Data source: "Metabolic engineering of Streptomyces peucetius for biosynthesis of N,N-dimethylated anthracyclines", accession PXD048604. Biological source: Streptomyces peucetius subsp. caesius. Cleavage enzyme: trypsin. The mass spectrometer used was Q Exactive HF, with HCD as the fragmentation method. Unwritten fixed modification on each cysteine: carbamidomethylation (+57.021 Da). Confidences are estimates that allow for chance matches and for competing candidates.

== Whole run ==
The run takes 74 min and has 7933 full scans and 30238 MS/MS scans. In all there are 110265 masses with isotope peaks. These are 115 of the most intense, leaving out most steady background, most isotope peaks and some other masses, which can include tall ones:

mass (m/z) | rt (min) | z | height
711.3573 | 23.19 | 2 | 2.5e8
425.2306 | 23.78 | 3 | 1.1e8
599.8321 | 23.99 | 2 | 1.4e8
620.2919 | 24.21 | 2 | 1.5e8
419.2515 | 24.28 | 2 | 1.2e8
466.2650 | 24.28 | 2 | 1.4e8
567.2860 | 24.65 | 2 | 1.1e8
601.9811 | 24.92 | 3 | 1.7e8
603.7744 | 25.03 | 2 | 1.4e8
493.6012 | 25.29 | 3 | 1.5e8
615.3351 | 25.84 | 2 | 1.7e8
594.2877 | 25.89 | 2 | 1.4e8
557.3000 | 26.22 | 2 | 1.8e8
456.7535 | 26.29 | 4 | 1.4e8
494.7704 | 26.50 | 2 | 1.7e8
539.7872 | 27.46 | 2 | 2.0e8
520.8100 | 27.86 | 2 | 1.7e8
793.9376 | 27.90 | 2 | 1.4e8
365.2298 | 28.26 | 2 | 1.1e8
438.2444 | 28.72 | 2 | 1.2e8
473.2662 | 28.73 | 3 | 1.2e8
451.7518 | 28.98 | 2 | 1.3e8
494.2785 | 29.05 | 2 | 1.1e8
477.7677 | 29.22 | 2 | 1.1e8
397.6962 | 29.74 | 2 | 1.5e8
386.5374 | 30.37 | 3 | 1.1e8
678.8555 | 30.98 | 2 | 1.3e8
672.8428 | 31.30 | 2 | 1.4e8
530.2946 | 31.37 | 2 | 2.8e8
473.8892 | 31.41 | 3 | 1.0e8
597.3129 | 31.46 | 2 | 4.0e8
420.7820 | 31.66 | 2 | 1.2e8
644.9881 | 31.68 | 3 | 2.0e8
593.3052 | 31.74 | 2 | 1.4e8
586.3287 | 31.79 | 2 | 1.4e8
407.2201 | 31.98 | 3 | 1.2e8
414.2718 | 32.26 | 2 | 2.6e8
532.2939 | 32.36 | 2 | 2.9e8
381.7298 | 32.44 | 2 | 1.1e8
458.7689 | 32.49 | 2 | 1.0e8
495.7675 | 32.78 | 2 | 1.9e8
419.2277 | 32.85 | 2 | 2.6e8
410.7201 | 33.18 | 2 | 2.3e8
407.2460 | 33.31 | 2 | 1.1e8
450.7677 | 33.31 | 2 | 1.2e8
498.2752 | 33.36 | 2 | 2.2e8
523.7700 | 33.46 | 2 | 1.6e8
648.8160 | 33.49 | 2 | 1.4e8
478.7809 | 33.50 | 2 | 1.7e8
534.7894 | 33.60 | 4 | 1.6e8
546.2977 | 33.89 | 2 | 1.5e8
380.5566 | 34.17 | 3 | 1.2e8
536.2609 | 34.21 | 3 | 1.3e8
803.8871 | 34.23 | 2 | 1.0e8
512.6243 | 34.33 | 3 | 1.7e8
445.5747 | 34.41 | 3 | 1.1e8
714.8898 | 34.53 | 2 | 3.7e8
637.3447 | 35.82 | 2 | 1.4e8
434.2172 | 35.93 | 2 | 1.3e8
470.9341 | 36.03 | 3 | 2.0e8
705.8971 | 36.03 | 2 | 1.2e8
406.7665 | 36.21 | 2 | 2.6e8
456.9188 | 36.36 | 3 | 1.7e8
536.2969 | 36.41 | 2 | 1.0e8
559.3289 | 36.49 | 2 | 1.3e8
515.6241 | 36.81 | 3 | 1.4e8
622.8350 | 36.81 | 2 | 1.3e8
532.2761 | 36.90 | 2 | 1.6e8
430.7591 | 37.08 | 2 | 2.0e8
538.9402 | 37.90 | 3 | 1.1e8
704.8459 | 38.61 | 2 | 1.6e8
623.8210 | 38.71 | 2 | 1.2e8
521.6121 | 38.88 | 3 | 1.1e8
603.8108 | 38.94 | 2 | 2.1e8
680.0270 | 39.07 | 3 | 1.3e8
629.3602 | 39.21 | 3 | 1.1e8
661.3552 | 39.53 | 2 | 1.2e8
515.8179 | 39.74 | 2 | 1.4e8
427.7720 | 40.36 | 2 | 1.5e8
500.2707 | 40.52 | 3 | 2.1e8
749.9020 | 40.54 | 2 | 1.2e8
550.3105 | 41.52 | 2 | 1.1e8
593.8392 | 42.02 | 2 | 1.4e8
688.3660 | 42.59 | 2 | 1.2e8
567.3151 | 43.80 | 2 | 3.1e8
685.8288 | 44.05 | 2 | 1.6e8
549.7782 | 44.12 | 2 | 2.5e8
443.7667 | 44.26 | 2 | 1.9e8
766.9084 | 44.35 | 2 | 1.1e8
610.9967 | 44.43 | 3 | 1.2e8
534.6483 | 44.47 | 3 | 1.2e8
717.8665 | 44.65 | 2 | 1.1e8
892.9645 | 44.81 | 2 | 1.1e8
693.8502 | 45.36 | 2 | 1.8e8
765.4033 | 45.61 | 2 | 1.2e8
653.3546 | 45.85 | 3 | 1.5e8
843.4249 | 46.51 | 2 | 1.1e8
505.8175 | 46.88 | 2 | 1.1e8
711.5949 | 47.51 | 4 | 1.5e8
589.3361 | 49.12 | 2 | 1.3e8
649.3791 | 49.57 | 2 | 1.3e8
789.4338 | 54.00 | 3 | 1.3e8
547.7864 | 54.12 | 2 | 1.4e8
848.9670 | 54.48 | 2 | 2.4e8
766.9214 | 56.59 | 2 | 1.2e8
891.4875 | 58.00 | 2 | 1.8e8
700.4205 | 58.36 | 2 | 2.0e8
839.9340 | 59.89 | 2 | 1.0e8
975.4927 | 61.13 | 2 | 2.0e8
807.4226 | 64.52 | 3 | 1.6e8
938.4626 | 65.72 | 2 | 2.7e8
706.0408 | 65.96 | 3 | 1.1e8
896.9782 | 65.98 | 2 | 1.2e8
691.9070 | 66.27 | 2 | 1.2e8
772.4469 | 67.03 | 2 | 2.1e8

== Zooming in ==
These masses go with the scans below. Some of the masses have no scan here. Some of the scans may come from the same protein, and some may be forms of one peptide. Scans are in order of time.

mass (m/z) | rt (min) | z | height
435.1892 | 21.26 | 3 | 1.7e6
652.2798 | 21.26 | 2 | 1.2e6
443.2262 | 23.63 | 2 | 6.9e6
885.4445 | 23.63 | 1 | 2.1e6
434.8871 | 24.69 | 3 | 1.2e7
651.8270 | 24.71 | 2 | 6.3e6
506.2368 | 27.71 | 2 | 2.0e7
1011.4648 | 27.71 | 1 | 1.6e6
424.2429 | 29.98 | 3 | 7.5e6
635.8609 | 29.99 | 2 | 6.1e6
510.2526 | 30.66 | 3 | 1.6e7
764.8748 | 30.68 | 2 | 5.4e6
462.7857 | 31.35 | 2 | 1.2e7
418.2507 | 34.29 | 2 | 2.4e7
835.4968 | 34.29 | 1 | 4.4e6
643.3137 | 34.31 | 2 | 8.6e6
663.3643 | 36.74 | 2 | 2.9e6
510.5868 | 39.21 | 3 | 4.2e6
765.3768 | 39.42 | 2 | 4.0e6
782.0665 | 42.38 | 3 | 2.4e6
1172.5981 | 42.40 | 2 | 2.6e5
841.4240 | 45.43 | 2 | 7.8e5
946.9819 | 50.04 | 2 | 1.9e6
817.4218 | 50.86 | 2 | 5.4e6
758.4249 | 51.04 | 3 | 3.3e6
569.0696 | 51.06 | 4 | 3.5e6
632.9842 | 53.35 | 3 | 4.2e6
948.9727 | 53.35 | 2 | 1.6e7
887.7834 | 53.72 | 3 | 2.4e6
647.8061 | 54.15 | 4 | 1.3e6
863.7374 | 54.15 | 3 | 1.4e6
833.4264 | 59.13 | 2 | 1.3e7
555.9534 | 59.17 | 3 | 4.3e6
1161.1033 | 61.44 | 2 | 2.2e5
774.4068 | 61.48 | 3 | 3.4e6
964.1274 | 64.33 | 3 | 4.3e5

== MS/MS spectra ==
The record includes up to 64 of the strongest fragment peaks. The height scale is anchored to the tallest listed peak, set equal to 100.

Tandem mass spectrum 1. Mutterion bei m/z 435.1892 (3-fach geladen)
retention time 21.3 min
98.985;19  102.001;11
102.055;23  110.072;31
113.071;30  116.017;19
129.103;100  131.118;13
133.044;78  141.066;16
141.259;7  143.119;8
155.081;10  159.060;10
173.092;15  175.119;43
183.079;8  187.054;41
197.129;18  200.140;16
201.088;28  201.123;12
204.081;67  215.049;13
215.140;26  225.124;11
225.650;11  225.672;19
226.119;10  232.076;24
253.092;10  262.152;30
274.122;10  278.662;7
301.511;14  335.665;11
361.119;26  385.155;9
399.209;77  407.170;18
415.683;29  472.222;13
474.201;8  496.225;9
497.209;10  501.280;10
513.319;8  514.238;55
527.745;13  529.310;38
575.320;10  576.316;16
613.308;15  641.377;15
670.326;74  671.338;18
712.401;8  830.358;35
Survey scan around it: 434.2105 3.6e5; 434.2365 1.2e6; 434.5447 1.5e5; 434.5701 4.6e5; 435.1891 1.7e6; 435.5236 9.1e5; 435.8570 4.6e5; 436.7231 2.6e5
Plausible peptides:
  CAELCGVDHSR [firm]
Fragment assignments: 102.055 imm E | 110.072 imm H | 133.044 a(1) | 173.092 int AE-CO | 175.119 y(1) | 183.079 int AE-H2O | 201.088 int AE | 204.081 a(2) | 232.076 b(2) | 253.092 int DH | 262.152 y(2) | 274.122 int LC | 335.665 y(6)^2+ | 361.119 b(3) | 399.209 y(3) | 407.170 y(7)-NH3^2+ | 415.683 y(7)^2+ | 472.222 y(8)^2+ | 474.201 b(4) | 496.225 y(4)-H2O | 497.209 y(4)-NH3 | 514.238 y(4) | 527.745 y(9)-H2O^2+ | 613.308 y(5) | 670.326 y(6) | 830.358 y(7)

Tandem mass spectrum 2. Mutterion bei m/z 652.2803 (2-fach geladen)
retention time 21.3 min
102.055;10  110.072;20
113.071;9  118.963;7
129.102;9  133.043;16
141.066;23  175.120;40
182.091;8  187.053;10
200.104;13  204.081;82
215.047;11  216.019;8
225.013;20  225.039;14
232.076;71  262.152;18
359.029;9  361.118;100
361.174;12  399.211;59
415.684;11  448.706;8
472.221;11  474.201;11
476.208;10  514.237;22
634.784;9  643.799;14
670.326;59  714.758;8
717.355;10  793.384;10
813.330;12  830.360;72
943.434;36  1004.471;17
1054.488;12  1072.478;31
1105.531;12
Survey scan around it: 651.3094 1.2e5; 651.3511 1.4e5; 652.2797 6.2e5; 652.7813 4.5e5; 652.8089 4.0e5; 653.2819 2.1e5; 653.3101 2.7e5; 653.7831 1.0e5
The same neutral mass as scan 1, at another charge and at about the same time. Shared peaks include that scan's y(1), y(2), y(3), y(4), y(6), y(7), y(7)^2+ and y(8)^2+.
Plausible peptides:
  CAELCGVDHSR [firm]
Fragment assignments: 102.055 imm E | 110.072 imm H | 133.043 a(1) | 175.120 y(1) | 204.081 a(2) | 232.076 b(2) | 262.152 y(2) | 361.118 b(3) | 399.211 y(3) | 415.684 y(7)^2+ | 472.221 y(8)^2+ | 474.201 b(4) | 514.237 y(4) | 670.326 y(6) | 813.330 y(7)-NH3 | 830.360 y(7) | 943.434 y(8) | 1054.488 y(9)-H2O | 1072.478 y(9)

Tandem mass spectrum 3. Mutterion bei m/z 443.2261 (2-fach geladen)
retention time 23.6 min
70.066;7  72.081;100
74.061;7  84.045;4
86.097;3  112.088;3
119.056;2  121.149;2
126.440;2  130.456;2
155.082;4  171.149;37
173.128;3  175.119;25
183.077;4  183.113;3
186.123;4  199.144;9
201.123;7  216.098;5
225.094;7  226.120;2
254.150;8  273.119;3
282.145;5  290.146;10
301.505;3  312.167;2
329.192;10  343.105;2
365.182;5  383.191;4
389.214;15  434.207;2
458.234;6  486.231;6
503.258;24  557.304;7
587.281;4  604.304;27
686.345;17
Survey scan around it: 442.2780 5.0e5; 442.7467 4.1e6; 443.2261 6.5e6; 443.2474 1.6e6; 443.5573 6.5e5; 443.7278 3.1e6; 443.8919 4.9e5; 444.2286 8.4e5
Plausible peptides:
  (pyro)-QAVTNVDR [firm]
Fragment assignments: 72.081 imm V | 74.061 imm T | 84.045 a(1) | 112.088 imm R-NH3 | 155.082 a(2) | 173.128 int VT-CO | 175.119 y(1) | 183.077 b(2) | 183.113 int VT-H2O | 201.123 int VT | 216.098 int TN | 254.150 a(3) | 273.119 y(2)-NH3 | 282.145 b(3) | 290.146 y(2) | 365.182 b(4)-H2O | 383.191 b(4) | 389.214 y(3) | 486.231 y(4)-NH3 | 503.258 y(4) | 587.281 y(5)-NH3 | 604.304 y(5) | 686.345 y(6)-NH3

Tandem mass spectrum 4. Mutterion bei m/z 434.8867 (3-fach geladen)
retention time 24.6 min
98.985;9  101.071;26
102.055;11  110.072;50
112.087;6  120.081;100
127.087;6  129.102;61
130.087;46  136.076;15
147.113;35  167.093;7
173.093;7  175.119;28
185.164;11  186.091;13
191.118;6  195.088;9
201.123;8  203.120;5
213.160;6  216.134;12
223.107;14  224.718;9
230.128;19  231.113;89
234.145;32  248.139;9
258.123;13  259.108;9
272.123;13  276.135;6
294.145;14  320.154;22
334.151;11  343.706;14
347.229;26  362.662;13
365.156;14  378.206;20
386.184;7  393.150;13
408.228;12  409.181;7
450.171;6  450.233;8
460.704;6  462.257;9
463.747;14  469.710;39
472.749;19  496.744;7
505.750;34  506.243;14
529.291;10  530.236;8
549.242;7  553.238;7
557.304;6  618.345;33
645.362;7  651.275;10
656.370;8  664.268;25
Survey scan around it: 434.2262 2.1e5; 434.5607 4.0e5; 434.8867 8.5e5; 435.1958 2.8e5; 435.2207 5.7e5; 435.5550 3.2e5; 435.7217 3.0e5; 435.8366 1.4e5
Plausible peptides:
  QFQSGHGVDLSK [firm]
Fragment assignments: 101.071 a(1) | 110.072 imm H | 120.081 imm F | 129.102 y(1)-H2O | 130.087 y(1)-NH3 | 147.113 y(1) | 167.093 int GH-CO | 195.088 int GH | 201.123 int LS | 216.134 y(2)-H2O | 234.145 y(2) | 248.139 a(2) | 258.123 b(2)-H2O | 259.108 b(2)-NH3 | 272.123 int GVD | 276.135 b(2) | 334.151 b(6)-H2O^2+ | 347.229 y(3) | 362.662 b(7)-H2O^2+ | 378.206 y(7)^2+ | 386.184 b(3)-H2O | 409.181 int HGVD | 450.233 y(9)^2+ | 462.257 y(4) | 469.710 b(9)-H2O^2+ | 505.750 y(10)-NH3^2+ | 530.236 b(5)-H2O | 618.345 y(6)

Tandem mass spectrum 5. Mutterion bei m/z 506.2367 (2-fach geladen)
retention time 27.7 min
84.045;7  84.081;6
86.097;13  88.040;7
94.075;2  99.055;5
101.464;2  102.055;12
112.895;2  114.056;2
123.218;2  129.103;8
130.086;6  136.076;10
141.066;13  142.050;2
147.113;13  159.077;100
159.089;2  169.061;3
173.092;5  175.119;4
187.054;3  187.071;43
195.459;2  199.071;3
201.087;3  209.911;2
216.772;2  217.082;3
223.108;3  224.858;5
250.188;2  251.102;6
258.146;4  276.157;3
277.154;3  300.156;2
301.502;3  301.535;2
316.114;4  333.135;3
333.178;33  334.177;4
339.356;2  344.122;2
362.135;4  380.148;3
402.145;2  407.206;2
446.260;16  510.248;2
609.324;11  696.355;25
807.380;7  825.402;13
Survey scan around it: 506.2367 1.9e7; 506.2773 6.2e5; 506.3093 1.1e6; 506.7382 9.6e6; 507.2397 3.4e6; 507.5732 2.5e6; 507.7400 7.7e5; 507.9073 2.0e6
Plausible peptides:
  DAESYLGEK [firm]
Fragment assignments: 84.045 imm E-H2O | 84.081 imm K-NH3 | 86.097 imm L/I | 88.040 a(1) | 102.055 imm E | 129.103 y(1)-H2O | 130.086 y(1)-NH3 | 136.076 imm Y | 147.113 y(1) | 159.077 a(2) | 169.061 b(2)-H2O | 173.092 int AE-CO | 187.071 b(2) | 199.071 int ES-H2O | 201.087 int AE | 217.082 int ES | 223.108 int SY-CO | 251.102 int SY | 258.146 y(2)-H2O | 276.157 y(2) | 277.154 int YL | 300.156 int LGE | 316.114 b(3) | 333.178 y(3) | 334.177 int YLG | 362.135 int ESY-H2O | 380.148 int ESY | 446.260 y(4) | 609.324 y(5) | 696.355 y(6) | 807.380 y(7)-H2O | 825.402 y(7)

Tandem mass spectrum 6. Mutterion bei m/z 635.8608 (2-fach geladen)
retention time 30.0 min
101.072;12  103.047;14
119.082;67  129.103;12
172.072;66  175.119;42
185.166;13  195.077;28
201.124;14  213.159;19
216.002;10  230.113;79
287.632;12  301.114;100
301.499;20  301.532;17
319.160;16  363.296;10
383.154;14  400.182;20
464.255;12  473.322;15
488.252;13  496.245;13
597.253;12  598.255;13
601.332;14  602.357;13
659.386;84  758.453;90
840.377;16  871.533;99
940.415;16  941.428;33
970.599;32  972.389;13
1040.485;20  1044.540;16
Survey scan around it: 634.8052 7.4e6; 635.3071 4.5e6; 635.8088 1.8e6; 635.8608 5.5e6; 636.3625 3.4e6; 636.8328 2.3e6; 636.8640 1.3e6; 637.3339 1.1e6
Plausible peptides:
  NGEVLVGEVAKR [firm]
Fragment assignments: 172.072 b(2) | 175.119 y(1) | 185.166 int VL-CO | 213.159 int VL | 301.114 b(3) | 383.154 b(4)-NH3 | 400.182 b(4) | 473.322 y(4) | 496.245 b(5)-NH3 | 602.357 y(5) | 659.386 y(6) | 758.453 y(7) | 871.533 y(8) | 970.599 y(9)

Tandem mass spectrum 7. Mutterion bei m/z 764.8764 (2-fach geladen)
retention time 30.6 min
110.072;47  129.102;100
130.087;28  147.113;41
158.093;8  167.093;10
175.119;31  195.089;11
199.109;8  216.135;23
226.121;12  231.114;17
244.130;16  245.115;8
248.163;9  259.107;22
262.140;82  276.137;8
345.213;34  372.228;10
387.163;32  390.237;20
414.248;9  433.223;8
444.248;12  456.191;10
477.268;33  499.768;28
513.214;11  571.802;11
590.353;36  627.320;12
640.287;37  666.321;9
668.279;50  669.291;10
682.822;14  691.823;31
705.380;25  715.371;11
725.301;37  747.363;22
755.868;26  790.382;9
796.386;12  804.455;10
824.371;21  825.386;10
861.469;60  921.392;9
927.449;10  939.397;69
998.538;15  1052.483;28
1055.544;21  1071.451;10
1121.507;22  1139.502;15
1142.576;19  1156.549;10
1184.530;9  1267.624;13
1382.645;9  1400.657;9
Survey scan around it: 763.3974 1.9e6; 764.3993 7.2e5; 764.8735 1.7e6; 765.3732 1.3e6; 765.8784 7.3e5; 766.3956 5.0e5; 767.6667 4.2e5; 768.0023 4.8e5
Plausible peptides:
  (pyro)-QFQSGHGVDLSKDK [firm]
Fragment assignments: 110.072 imm H | 129.102 y(1)-H2O | 130.087 y(1)-NH3 | 147.113 y(1) | 167.093 int GH-CO | 195.089 int GH | 216.135 int SK | 231.114 a(2) | 244.130 y(2)-H2O | 245.115 y(2)-NH3 | 259.107 b(2) | 262.140 y(2) | 276.137 int FQ | 372.228 y(3)-H2O | 387.163 b(3) | 390.237 y(3) | 444.248 int DLSK | 456.191 b(4)-H2O | 477.268 y(4) | 499.768 y(9)^2+ | 513.214 b(5)-H2O | 571.802 y(11)^2+ | 590.353 y(5) | 627.320 y(12)-NH3^2+ | 640.287 a(6) | 668.279 b(6) | 682.822 b(13)-H2O^2+ | 691.823 b(13)^2+ | 705.380 y(6) | 725.301 b(7) | 755.868 p-H2O^2+ | 804.455 y(7) | 824.371 b(8) | 861.469 y(8) | 921.392 b(9)-H2O | 939.397 b(9) | 998.538 y(9) | 1052.483 b(10) | 1055.544 y(10) | 1121.507 b(11)-H2O | 1139.502 b(11) | 1142.576 y(11) | 1267.624 b(12) | 1382.645 b(13)

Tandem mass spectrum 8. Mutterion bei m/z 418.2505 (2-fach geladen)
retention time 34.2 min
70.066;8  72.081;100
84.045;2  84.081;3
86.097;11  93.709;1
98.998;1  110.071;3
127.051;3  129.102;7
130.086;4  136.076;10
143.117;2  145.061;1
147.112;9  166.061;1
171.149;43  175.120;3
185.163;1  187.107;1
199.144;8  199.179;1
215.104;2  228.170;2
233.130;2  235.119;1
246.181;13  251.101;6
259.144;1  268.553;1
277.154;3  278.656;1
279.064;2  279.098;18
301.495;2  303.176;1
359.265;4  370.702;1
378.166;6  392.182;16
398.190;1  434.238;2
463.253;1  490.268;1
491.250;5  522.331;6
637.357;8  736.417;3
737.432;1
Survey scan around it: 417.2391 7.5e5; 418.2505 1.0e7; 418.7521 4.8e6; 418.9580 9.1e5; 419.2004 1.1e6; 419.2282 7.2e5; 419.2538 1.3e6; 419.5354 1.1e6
Plausible peptides:
  VVDYLVK [firm]
Fragment assignments: 72.081 imm V | 84.081 imm K-NH3 | 86.097 imm L/I | 129.102 y(1)-H2O | 130.086 y(1)-NH3 | 136.076 imm Y | 147.112 y(1) | 171.149 a(2) | 187.107 int VD-CO | 199.144 b(2) | 215.104 int VD | 228.170 y(2)-H2O | 246.181 y(2) | 251.101 int DY-CO | 277.154 int YL | 279.098 int DY | 359.265 y(3) | 378.166 int VDY | 392.182 int DYL | 491.250 int VDYL | 522.331 y(4) | 637.357 y(5) | 736.417 y(6)

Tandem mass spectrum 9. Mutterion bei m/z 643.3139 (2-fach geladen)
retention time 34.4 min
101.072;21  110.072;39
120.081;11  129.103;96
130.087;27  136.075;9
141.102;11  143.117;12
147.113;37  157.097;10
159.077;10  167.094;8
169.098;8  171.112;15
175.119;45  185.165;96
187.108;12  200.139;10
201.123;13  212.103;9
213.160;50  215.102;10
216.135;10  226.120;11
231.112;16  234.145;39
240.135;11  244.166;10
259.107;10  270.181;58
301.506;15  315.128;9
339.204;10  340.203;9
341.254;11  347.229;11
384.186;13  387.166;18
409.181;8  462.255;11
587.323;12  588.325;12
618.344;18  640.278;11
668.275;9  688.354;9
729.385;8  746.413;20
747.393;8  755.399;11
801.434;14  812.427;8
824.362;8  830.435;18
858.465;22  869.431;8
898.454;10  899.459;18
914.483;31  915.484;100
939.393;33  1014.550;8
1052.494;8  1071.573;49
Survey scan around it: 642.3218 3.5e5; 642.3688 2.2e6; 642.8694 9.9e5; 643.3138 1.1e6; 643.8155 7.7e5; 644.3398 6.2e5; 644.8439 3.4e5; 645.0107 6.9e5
Against scan 4, this peptide measures about 17.03 Da lighter. The peaks in common include scan 4's y(1), y(2), y(3), y(4) and y(6). Shifted by that mass: scan 4's b(2) to 259.107.
Plausible peptides:
  (pyro)-QFQSGHGVDLSK [firm]
Fragment assignments: 101.072 imm Q | 110.072 imm H | 120.081 imm F | 129.103 y(1)-H2O | 130.087 y(1)-NH3 | 147.113 y(1) | 216.135 y(2)-H2O | 231.112 a(2) | 234.145 y(2) | 259.107 b(2) | 347.229 y(3) | 387.166 b(3) | 409.181 int HGVD | 462.255 y(4) | 618.344 y(6) | 668.275 b(6) | 755.399 y(7) | 812.427 y(8) | 824.362 b(8) | 899.459 y(9) | 939.393 b(9)

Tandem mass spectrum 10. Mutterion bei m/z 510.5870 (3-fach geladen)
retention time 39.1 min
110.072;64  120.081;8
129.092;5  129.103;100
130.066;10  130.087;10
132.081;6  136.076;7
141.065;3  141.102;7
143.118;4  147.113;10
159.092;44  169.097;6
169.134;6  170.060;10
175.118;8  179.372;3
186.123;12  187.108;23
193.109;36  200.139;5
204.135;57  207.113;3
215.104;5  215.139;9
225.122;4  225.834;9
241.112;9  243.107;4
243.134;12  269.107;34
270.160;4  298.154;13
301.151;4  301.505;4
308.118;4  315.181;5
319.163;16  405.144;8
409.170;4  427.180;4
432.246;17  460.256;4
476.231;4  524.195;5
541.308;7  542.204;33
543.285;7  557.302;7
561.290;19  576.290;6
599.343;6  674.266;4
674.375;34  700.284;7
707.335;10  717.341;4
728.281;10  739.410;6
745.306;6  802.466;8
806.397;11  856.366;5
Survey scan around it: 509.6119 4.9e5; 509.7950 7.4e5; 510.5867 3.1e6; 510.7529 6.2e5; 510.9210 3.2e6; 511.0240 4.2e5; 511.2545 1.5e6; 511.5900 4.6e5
Plausible peptides:
  HMGTDWKIELDGK [firm]
Fragment assignments: 110.072 imm H | 129.103 y(1)-H2O | 130.087 y(1)-NH3 | 147.113 y(1) | 159.092 imm W | 186.123 y(2)-H2O | 187.108 y(2)-NH3 | 204.135 y(2) | 215.139 int IE-CO | 225.122 int IE-H2O | 241.112 a(2) | 243.134 int IE | 269.107 b(2) | 301.151 y(3)-H2O | 308.118 b(3)-H2O | 315.181 int WK | 319.163 y(3) | 405.144 int MGTD | 409.170 b(4)-H2O | 427.180 b(4) | 432.246 y(4) | 476.231 b(8)-H2O^2+ | 524.195 b(5)-H2O | 542.204 b(5) | 543.285 y(5)-H2O | 561.290 y(5) | 674.375 y(6) | 700.284 a(6) | 728.281 b(6) | 802.466 y(7) | 856.366 b(7)

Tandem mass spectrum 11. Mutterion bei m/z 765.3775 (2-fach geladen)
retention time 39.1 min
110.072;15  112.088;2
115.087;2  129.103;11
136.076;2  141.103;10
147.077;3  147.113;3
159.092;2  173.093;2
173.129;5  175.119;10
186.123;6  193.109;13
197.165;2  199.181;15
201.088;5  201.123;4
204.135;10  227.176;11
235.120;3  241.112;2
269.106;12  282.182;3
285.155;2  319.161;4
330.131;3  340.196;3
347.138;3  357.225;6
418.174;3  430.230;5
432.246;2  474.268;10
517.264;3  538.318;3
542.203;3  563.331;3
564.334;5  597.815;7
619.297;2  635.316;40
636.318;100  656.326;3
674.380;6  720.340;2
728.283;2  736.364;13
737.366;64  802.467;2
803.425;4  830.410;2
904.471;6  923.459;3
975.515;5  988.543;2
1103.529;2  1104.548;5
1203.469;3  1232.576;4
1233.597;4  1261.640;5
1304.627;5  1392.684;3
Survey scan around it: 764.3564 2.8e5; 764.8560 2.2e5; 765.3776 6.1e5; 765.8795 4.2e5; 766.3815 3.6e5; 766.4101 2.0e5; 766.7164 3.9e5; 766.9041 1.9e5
Same neutral mass as scan 10, in a different charge state and at about the same time. The peaks in common include that scan's b(2), b(5), b(6), y(1), y(2), y(3), y(4) and y(7).
Plausible peptides:
  HMGTDWKIELDGK [good]
Fragment assignments: 110.072 imm H | 129.103 y(1)-H2O | 147.113 y(1) | 159.092 imm W | 186.123 y(2)-H2O | 204.135 y(2) | 241.112 a(2) | 269.106 b(2) | 319.161 y(3) | 432.246 y(4) | 542.203 b(5) | 728.283 b(6) | 802.467 y(7) | 988.543 y(8) | 1261.640 y(11) | 1392.684 y(12)
Probably mixed in: LLAEEATESIPTTR, charge 2, m/z 765.91; its peaks: 175.119 y(1) | 227.176 b(2) | 474.268 y(4) | 674.380 y(6) | 803.425 y(7) | 904.471 y(8) | 975.515 y(9) | 1104.548 y(10) | 1233.597 y(11) | 1304.627 y(12)

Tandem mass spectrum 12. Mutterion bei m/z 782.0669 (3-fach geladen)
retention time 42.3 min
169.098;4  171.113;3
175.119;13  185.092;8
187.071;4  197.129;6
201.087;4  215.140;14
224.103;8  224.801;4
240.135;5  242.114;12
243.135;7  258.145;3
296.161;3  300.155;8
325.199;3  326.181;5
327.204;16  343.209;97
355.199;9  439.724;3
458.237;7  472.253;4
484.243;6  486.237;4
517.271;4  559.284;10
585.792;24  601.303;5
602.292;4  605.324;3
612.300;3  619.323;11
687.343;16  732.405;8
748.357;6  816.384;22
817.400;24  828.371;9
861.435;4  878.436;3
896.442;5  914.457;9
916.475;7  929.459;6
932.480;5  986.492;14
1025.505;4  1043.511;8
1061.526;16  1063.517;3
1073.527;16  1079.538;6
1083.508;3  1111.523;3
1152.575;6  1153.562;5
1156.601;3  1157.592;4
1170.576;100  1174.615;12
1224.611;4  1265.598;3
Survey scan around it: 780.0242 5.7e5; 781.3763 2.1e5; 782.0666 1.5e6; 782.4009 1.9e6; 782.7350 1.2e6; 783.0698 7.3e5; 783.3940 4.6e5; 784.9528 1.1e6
Plausible peptides:
  ELAEKGQTGFIPSGIEQTDPAR [firm]
Fragment assignments: 169.098 int PA | 171.113 int GI | 175.119 y(1) | 185.092 int PS | 201.087 int AE | 215.140 a(2) | 224.103 int PSG-H2O | 240.135 int EK-H2O | 242.114 int PSG | 243.135 b(2) | 258.145 int EK | 296.161 b(3)-H2O | 300.155 int GIE | 325.199 y(3)-H2O | 326.181 y(3)-NH3 | 343.209 y(3) | 355.199 int IPSG | 458.237 y(4) | 484.243 int PSGIE | 559.284 y(5) | 585.792 y(11)^2+ | 612.300 int PSGIEQ | 687.343 y(6) | 816.384 y(7) | 878.436 y(17)-H2O^2+ | 896.442 b(9)-H2O | 914.457 b(9) | 986.492 y(9) | 1043.511 b(10)-H2O | 1061.526 b(10) | 1073.527 y(10) | 1152.575 y(11)-H2O | 1156.601 b(11)-H2O | 1157.592 b(11)-NH3 | 1170.576 y(11) | 1174.615 b(11)

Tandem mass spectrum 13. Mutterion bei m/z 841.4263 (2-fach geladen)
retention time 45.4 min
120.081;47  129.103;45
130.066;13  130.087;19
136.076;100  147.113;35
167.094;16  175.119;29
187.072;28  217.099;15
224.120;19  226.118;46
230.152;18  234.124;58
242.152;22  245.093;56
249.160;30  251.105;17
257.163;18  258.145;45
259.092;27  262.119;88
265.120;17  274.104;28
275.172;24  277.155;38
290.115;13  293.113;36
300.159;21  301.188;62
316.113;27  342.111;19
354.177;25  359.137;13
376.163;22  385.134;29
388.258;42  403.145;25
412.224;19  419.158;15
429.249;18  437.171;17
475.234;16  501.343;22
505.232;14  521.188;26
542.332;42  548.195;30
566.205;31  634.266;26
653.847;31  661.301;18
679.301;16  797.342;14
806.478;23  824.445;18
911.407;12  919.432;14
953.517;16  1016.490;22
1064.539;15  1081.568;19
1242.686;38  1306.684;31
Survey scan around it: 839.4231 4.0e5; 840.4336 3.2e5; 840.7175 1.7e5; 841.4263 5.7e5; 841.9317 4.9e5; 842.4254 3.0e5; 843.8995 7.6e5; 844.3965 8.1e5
Plausible peptides:
  NFNPQQM(ox)SAFILQK [firm]
Fragment assignments: 120.081 imm F | 129.103 y(1)-H2O | 130.087 y(1)-NH3 | 147.113 y(1) | 234.124 a(2) | 245.093 b(2)-NH3 | 257.163 y(2)-H2O | 258.145 y(2)-NH3 | 262.119 b(2) | 275.172 y(2) | 354.177 int PQQ | 359.137 b(3)-NH3 | 376.163 b(3) | 388.258 y(3) | 501.343 y(4) | 653.847 y(11)^2+ | 806.478 y(7) | 953.517 y(8) | 1064.539 y(9)-NH3 | 1081.568 y(9) | 1242.686 y(11)-CH4SO | 1306.684 y(11)

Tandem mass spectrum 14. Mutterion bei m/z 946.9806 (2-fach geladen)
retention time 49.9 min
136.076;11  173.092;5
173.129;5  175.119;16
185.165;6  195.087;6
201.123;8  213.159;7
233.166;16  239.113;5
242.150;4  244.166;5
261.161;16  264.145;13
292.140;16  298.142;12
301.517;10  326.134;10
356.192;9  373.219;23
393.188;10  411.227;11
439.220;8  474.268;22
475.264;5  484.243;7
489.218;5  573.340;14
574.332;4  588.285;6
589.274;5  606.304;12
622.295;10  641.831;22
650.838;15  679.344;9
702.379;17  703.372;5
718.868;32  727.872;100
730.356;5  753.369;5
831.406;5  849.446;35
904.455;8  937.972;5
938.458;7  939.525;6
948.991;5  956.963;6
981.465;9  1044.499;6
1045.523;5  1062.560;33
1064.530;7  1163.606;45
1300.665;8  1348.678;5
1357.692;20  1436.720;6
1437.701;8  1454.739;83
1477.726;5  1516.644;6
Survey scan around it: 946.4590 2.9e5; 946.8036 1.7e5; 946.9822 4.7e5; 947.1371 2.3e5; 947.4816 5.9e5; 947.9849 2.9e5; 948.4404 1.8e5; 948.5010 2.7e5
Plausible peptides:
  (pyro)-QDVIPGHTNVFEVTPTR [firm]
Fragment assignments: 173.129 int VT-CO | 175.119 y(1) | 185.165 int VI-CO | 195.087 int GH | 201.123 int VT | 213.159 int VI | 239.113 int HT | 292.140 int PGH | 298.142 a(3) | 326.134 b(3) | 356.192 y(3)-NH3 | 373.219 y(3) | 393.188 int PGHT | 411.227 a(4) | 439.220 b(4) | 474.268 y(4) | 573.340 y(5) | 606.304 int PGHTNV | 641.831 y(11)-H2O^2+ | 650.838 y(11)^2+ | 679.344 y(12)^2+ | 702.379 y(6) | 718.868 y(13)-H2O^2+ | 727.872 y(13)^2+ | 730.356 b(7) | 831.406 b(8) | 849.446 y(7) | 937.972 p-H2O^2+ | 938.458 p-NH3^2+ | 1045.523 y(9)-NH3 | 1062.560 y(9) | 1163.606 y(10) | 1300.665 y(11) | 1357.692 y(12) | 1436.720 y(13)-H2O | 1437.701 y(13)-NH3 | 1454.739 y(13)

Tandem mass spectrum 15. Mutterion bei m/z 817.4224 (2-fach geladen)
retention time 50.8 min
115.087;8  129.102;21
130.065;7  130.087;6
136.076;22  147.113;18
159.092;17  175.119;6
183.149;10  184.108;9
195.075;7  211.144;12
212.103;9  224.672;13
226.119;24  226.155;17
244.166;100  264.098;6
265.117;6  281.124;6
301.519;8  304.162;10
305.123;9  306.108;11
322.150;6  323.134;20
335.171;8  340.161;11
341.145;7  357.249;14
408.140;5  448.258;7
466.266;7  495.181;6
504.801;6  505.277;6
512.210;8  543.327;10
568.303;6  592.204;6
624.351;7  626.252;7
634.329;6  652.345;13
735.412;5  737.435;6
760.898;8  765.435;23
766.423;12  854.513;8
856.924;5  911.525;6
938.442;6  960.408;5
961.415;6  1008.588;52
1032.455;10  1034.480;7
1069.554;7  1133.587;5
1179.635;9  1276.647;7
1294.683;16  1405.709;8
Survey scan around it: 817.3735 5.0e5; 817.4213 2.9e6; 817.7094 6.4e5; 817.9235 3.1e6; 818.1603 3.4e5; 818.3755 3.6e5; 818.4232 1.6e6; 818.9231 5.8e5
Plausible peptides:
  NPQN(deam)GNPGPTLWLPK [firm]
Fragment assignments: 129.102 y(1)-H2O | 130.087 y(1)-NH3 | 147.113 y(1) | 159.092 imm W | 183.149 int LP-CO | 184.108 a(2) | 195.075 b(2)-NH3 | 211.144 int LP | 212.103 b(2) | 226.119 int PQ | 226.155 y(2)-H2O | 244.166 y(2) | 322.150 b(3)-H2O | 323.134 b(3)-NH3 | 340.161 b(3) | 341.145 int PQN(deam) | 357.249 y(3) | 466.266 int PGPTL | 495.181 b(5)-NH3 | 504.801 y(9)^2+ | 512.210 b(5) | 543.327 y(4) | 626.252 b(6) | 652.345 int PGPTLW | 854.513 y(7) | 960.408 b(10)-H2O | 1008.588 y(9) | 1294.683 y(12) | 1405.709 y(13)-NH3

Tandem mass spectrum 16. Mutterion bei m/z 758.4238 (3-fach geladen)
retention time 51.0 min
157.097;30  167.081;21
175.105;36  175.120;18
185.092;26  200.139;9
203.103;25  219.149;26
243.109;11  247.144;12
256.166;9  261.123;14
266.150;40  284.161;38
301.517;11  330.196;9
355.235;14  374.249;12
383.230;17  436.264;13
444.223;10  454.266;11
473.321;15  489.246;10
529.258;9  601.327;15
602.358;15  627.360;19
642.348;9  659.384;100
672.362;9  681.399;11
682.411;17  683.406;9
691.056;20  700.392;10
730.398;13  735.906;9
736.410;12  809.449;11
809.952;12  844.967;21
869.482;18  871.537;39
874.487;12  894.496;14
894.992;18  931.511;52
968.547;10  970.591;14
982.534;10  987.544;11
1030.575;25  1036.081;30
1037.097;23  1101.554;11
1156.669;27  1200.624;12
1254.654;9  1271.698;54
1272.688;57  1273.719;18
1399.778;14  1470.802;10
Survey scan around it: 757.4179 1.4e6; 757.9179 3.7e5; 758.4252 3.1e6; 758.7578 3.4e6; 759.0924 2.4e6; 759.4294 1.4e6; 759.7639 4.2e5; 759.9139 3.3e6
Against scan 6, the neutral mass is about 1002.54 Da heavier. The peaks in common include that scan's y(1), y(4), y(5), y(6), y(8) and y(9).
Plausible peptides:
  TTPSVVAFAKN(deam)GEVLVGEVAKR [firm]
Fragment assignments: 157.097 int VG | 175.105 a(2) | 175.120 y(1) | 185.092 b(2)-H2O | 200.139 int AK | 203.103 b(2) | 266.150 int PSV-H2O | 284.161 int PSV | 330.196 y(6)^2+ | 374.249 y(3) | 383.230 int PSVV | 436.264 y(8)^2+ | 454.266 int PSVVA | 473.321 y(4) | 602.358 y(5) | 642.348 y(6)-NH3 | 659.384 y(6) | 691.056 y(20)^3+ | 700.392 y(13)^2+ | 735.906 y(14)^2+ | 736.410 y(14)^2+ iso1 | 809.449 y(15)^2+ | 809.952 y(15)^2+ iso1 | 844.967 y(16)^2+ | 871.537 y(8) | 894.496 y(17)^2+ | 894.992 y(17)^2+ iso1 | 970.591 y(9) | 987.544 y(19)^2+ | 1036.081 y(20)^2+ | 1156.669 y(11) | 1254.654 y(12)-NH3 | 1271.698 y(12) | 1399.778 y(13) | 1470.802 y(14)

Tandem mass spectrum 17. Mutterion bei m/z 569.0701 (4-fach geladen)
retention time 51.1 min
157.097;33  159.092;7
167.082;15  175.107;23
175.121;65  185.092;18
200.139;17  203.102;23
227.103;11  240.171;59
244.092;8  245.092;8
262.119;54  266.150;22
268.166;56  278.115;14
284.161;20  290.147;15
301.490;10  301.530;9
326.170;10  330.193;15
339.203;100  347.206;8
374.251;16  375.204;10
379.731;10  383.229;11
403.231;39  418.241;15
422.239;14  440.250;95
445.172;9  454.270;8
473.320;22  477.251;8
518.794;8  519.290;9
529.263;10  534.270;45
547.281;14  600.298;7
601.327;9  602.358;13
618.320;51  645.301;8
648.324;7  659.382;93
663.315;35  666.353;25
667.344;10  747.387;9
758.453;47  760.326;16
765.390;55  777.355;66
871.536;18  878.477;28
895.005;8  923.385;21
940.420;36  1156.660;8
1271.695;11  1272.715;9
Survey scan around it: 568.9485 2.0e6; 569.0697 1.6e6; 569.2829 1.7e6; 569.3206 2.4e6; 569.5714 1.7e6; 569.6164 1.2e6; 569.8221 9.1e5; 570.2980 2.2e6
The same neutral mass as scan 16, in a different charge state and at about the same time. Shared peaks include that scan's y(3), y(4), y(5), y(6), y(6)^2+, y(8), y(11) and y(12).
Plausible peptides:
  TTPSVVAFAKN(deam)GEVLVGEVAKR [good]
Fragment assignments: 175.107 a(2) | 175.121 y(1) | 185.092 b(2)-H2O | 203.102 b(2) | 266.150 int PSV-H2O | 284.161 int PSV | 330.193 y(6)^2+ | 347.206 int FAK | 374.251 y(3) | 379.731 y(7)^2+ | 383.229 int PSVV | 473.320 y(4) | 602.358 y(5) | 659.382 y(6) | 758.453 y(7) | 871.536 y(8) | 1156.660 y(11) | 1271.695 y(12)

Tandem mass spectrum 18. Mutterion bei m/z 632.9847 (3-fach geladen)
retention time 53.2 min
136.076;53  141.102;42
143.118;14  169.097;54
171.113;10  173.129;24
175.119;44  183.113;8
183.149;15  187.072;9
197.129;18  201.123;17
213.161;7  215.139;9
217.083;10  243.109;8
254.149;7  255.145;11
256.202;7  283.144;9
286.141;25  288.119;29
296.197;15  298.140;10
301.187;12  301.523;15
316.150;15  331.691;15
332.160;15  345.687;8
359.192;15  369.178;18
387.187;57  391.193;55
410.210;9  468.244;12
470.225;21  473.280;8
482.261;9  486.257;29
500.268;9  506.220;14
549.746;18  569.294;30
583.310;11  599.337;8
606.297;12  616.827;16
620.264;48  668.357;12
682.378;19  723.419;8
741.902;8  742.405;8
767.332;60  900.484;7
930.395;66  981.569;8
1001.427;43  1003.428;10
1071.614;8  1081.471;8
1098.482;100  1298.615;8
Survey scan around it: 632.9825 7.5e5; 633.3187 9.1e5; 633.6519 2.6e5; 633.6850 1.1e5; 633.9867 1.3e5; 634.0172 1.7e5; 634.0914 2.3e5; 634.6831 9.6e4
Plausible peptides:
  VTDAVITVPAYFNDSER [firm]
Fragment assignments: 136.076 imm Y | 141.102 int PA-CO | 143.118 int AV-CO | 169.097 int PA | 171.113 int AV | 173.129 a(2) | 175.119 y(1) | 183.113 b(2)-H2O | 187.072 int DA | 197.129 int VP | 201.123 b(2) | 213.161 int VI | 215.139 int IT | 217.083 int TD | 286.141 int DAV | 288.119 int TDA | 298.140 b(3)-H2O | 316.150 b(3) | 332.160 int PAY | 359.192 a(4) | 369.178 b(4)-H2O | 387.187 b(4) | 391.193 y(3) | 468.244 b(5)-H2O | 486.257 b(5) | 506.220 y(4) | 549.746 y(9)^2+ | 599.337 b(6) | 620.264 y(5) | 682.378 b(7)-H2O | 767.332 y(6) | 930.395 y(7) | 1001.427 y(8) | 1098.482 y(9)

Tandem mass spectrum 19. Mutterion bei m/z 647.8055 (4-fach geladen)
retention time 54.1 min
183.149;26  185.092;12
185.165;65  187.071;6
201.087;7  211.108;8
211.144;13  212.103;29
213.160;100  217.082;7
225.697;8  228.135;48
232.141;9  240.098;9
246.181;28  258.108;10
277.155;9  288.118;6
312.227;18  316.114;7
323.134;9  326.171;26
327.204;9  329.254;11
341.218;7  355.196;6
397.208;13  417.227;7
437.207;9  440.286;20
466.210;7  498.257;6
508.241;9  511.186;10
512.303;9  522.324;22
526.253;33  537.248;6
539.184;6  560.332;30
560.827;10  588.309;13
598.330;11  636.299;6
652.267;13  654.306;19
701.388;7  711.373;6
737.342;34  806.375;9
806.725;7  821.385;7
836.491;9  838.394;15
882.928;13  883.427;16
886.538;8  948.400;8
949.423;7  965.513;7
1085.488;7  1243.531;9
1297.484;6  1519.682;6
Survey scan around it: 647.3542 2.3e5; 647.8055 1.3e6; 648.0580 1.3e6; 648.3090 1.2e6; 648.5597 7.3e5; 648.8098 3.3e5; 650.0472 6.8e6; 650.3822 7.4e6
Plausible peptides:
  ATN(deam)GDNHLGGDDWDQRVVDYLVK [tentative]
Fragment assignments: 246.181 y(2) | 288.118 b(3) | 522.324 y(4) | 560.332 y(9)^2+ | 882.928 y(15)^2+ | 883.427 y(15)^2+ iso1

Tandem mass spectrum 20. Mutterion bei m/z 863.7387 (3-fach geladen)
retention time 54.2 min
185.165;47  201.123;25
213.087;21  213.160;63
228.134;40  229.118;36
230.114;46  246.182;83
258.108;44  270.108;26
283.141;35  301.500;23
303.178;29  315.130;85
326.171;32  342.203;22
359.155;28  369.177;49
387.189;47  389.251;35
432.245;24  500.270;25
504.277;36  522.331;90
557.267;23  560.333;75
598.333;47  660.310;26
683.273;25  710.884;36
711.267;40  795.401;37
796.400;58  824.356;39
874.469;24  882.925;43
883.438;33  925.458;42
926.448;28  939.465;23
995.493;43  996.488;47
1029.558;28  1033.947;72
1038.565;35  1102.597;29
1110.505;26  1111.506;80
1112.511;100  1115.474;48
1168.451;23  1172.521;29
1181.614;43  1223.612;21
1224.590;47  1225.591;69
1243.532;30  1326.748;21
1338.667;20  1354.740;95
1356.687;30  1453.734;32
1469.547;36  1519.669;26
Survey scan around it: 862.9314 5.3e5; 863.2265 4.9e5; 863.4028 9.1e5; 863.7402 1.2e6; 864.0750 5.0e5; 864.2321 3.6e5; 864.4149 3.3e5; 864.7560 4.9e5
Plausible peptides:
  ATN(deam)GDNHLGGDDWDQRVVDYLVK isolated at M+1 [fair]
  ATNGDN(deam)HLGGDDWDQRVVDYLVK isolated at M+1 [speculative]
Fragment assignments (first sequence): 228.134 int LGG | 246.182 y(2) | 270.108 b(3)-H2O | 522.331 y(4) | 560.333 y(9)^2+ | 683.273 a(7) | 710.884 y(11)^2+ | 711.267 b(7) | 824.356 b(8) | 882.925 y(15)^2+ | 939.465 y(16)^2+ | 1033.947 b(19)^2+ | 1115.474 b(20)^2+ | 1168.451 b(12) | 1469.547 b(14)

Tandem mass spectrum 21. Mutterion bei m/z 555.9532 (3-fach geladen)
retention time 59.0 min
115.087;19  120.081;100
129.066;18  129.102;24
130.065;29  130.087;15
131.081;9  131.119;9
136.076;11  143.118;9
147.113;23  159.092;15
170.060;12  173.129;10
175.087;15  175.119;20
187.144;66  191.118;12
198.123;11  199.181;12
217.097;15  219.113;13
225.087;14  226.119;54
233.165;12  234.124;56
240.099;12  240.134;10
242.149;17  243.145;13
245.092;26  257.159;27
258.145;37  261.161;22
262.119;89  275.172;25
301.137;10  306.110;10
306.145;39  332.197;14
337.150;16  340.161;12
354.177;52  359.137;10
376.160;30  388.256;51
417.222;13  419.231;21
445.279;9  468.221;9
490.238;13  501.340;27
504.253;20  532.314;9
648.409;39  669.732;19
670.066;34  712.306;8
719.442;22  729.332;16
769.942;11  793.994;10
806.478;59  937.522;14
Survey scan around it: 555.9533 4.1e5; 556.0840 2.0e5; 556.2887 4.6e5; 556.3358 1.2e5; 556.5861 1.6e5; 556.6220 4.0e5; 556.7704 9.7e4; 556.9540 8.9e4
Against scan 13, this peptide measures about 16.00 Da lighter. Recurring here: scan 13's b(2), b(3), y(1), y(2), y(3), y(4) and y(7). Shifted by that mass: that scan's y(8) to 937.522.
Plausible peptides:
  NFNPQQMSAFILQK [firm]
Fragment assignments: 120.081 imm F | 129.102 y(1)-H2O | 130.087 y(1)-NH3 | 147.113 y(1) | 191.118 int AF-CO | 198.123 int PQ-CO | 219.113 int AF | 226.119 int PQ | 233.165 int FI-CO | 234.124 a(2) | 242.149 int LQ | 245.092 b(2)-NH3 | 257.159 y(2)-H2O | 258.145 y(2)-NH3 | 261.161 int FI | 262.119 b(2) | 275.172 y(2) | 306.145 int SAF | 332.197 int AFI | 340.161 int NPQ | 354.177 int PQQ | 359.137 b(3)-NH3 | 376.160 b(3) | 388.256 y(3) | 419.231 int SAFI | 445.279 int AFIL | 468.221 int NPQQ | 501.340 y(4) | 648.409 y(5) | 712.306 b(6)-NH3 | 719.442 y(6) | 729.332 b(6) | 806.478 y(7) | 937.522 y(8)

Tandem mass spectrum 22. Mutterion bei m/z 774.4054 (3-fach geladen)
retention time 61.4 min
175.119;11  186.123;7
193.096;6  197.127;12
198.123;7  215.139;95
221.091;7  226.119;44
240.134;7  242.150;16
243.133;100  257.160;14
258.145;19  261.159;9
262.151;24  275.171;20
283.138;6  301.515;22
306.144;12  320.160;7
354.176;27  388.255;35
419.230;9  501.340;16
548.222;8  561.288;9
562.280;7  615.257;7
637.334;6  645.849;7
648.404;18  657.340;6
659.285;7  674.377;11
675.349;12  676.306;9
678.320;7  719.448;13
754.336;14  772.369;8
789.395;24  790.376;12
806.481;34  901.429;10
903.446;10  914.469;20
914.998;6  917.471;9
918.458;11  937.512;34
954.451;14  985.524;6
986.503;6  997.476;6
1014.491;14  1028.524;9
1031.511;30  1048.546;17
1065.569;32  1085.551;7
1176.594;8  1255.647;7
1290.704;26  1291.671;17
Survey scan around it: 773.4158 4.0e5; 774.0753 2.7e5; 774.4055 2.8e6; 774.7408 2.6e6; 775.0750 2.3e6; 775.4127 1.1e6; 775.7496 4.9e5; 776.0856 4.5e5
Relative to scan 21, the neutral mass is about 655.36 Da heavier. The peaks in common include that scan's y(2), y(3), y(4), y(5), y(6), y(7) and y(8). Moved by the same mass: that scan's b(2) to 917.471 (b(8) here), b(3) to 1031.511 (b(9) here).
Plausible peptides:
  IELDGKNFNPQQMSAFILQK [firm]
Fragment assignments: 186.123 int GK | 198.123 int PQ-CO | 215.139 a(2) | 226.119 int PQ | 242.150 int LQ | 243.133 b(2) | 257.160 y(2)-H2O | 258.145 y(2)-NH3 | 261.159 int FI | 275.171 y(2) | 306.144 int SAF | 354.176 int PQQ | 388.255 y(3) | 419.230 int SAFI | 501.340 y(4) | 637.334 y(11)-NH3^2+ | 645.849 y(11)^2+ | 648.404 y(5) | 719.448 y(6) | 806.481 y(7) | 917.471 b(8) | 937.512 y(8) | 1014.491 b(9)-NH3 | 1031.511 b(9) | 1048.546 y(9)-NH3 | 1065.569 y(9) | 1176.594 y(10)-NH3 | 1290.704 y(11)

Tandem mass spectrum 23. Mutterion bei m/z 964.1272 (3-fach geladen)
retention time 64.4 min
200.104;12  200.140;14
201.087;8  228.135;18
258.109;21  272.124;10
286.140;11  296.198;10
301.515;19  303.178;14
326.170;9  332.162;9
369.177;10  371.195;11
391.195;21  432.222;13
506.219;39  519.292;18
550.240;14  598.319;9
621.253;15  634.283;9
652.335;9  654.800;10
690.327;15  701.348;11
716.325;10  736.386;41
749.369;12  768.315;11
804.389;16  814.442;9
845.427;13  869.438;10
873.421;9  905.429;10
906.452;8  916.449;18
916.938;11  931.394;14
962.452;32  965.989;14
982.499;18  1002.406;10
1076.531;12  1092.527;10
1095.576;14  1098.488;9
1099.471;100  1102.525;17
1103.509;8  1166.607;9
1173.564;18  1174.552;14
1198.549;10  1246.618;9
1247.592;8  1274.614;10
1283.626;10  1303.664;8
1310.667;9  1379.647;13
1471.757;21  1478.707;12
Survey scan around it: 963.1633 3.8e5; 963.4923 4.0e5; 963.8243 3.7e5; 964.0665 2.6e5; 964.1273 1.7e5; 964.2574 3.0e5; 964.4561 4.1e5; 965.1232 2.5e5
Plausible peptides:
  DAESYLGEKVTDAVITVPAYFN(deam)DSER [good]
Fragment assignments: 286.140 int DAV | 332.162 int PAY | 391.195 y(3) | 506.219 y(4) | 550.240 y(9)^2+ | 621.253 y(5) | 654.800 b(12)^2+ | 690.327 b(13)^2+ | 768.315 y(6) | 931.394 y(7) | 1002.406 y(8) | 1092.527 b(10) | 1099.471 y(9) | 1198.549 y(10) | 1379.647 b(13) | 1478.707 b(14)

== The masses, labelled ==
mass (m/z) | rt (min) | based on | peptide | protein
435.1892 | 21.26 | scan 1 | CAELCGVDHSR | coxB
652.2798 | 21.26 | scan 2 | CAELCGVDHSR | coxB
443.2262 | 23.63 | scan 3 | (pyro)-QAVTNVDR | dnaK
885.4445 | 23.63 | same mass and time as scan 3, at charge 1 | (pyro)-QAVTNVDR | dnaK
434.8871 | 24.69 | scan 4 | QFQSGHGVDLSK | dnaK
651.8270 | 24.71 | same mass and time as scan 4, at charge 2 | QFQSGHGVDLSK | dnaK
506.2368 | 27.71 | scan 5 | DAESYLGEK | dnaK
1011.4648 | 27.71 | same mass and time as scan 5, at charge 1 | DAESYLGEK | dnaK
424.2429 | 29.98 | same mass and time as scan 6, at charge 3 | NGEVLVGEVAKR | dnaK
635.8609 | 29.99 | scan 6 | NGEVLVGEVAKR | dnaK
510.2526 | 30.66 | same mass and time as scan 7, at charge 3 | (pyro)-QFQSGHGVDLSKDK | dnaK
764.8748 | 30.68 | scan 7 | (pyro)-QFQSGHGVDLSKDK | dnaK
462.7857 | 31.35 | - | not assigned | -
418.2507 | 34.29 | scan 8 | VVDYLVK | dnaK
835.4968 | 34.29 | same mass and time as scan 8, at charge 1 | VVDYLVK | dnaK
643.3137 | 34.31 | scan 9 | (pyro)-QFQSGHGVDLSK | dnaK
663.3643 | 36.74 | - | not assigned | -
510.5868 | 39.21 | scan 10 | HMGTDWKIELDGK | dnaK
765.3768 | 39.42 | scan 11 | HMGTDWKIELDGK | dnaK
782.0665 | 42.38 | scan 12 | ELAEKGQTGFIPSGIEQTDPAR | coxB
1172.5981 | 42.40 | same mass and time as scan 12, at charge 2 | ELAEKGQTGFIPSGIEQTDPAR | coxB
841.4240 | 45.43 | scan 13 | NFNPQQM(ox)SAFILQK | dnaK
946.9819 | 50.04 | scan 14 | (pyro)-QDVIPGHTNVFEVTPTR | coxB
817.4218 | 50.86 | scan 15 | NPQN(deam)GNPGPTLWLPK | coxB
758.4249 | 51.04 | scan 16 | TTPSVVAFAKN(deam)GEVLVGEVAKR | dnaK
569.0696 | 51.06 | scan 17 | TTPSVVAFAKN(deam)GEVLVGEVAKR | dnaK
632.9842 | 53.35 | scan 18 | VTDAVITVPAYFNDSER | dnaK
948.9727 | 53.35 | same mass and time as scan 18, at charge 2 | VTDAVITVPAYFNDSER | dnaK
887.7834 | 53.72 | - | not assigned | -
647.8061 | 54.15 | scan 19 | ATN(deam)GDNHLGGDDWDQRVVDYLVK (uncertain) | dnaK, if the peptide is right
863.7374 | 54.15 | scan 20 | ATN(deam)GDNHLGGDDWDQRVVDYLVK isolated at M+1 (uncertain) | dnaK, if the peptide is right
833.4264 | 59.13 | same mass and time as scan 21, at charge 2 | NFNPQQMSAFILQK | dnaK
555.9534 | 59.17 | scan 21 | NFNPQQMSAFILQK | dnaK
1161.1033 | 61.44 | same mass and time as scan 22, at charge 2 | IELDGKNFNPQQMSAFILQK | dnaK
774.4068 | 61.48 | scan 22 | IELDGKNFNPQQMSAFILQK | dnaK
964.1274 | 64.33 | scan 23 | DAESYLGEKVTDAVITVPAYFN(deam)DSER | dnaK

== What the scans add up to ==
- Scans 1, 2, 12, 14 and 15: 4 peptides of cytochrome-c oxidase (coxB, A0ABY6I3Y4). These scans cover residues 194-208, 234-250, 258-268 and 287-308 of its 315 residues.
- Scans 3, 4, 5, 6, 7, 8, 9, 10, 11, 13, 16, 17, 18, 21, 22 and 23: 12 peptides of Chaperone protein DnaK (dnaK, A0ABY6IB50). These scans cover residues 35-64, 72-98, 102-127 and 206-226 of its 613 residues. Scans 19 and 20 may belong here too.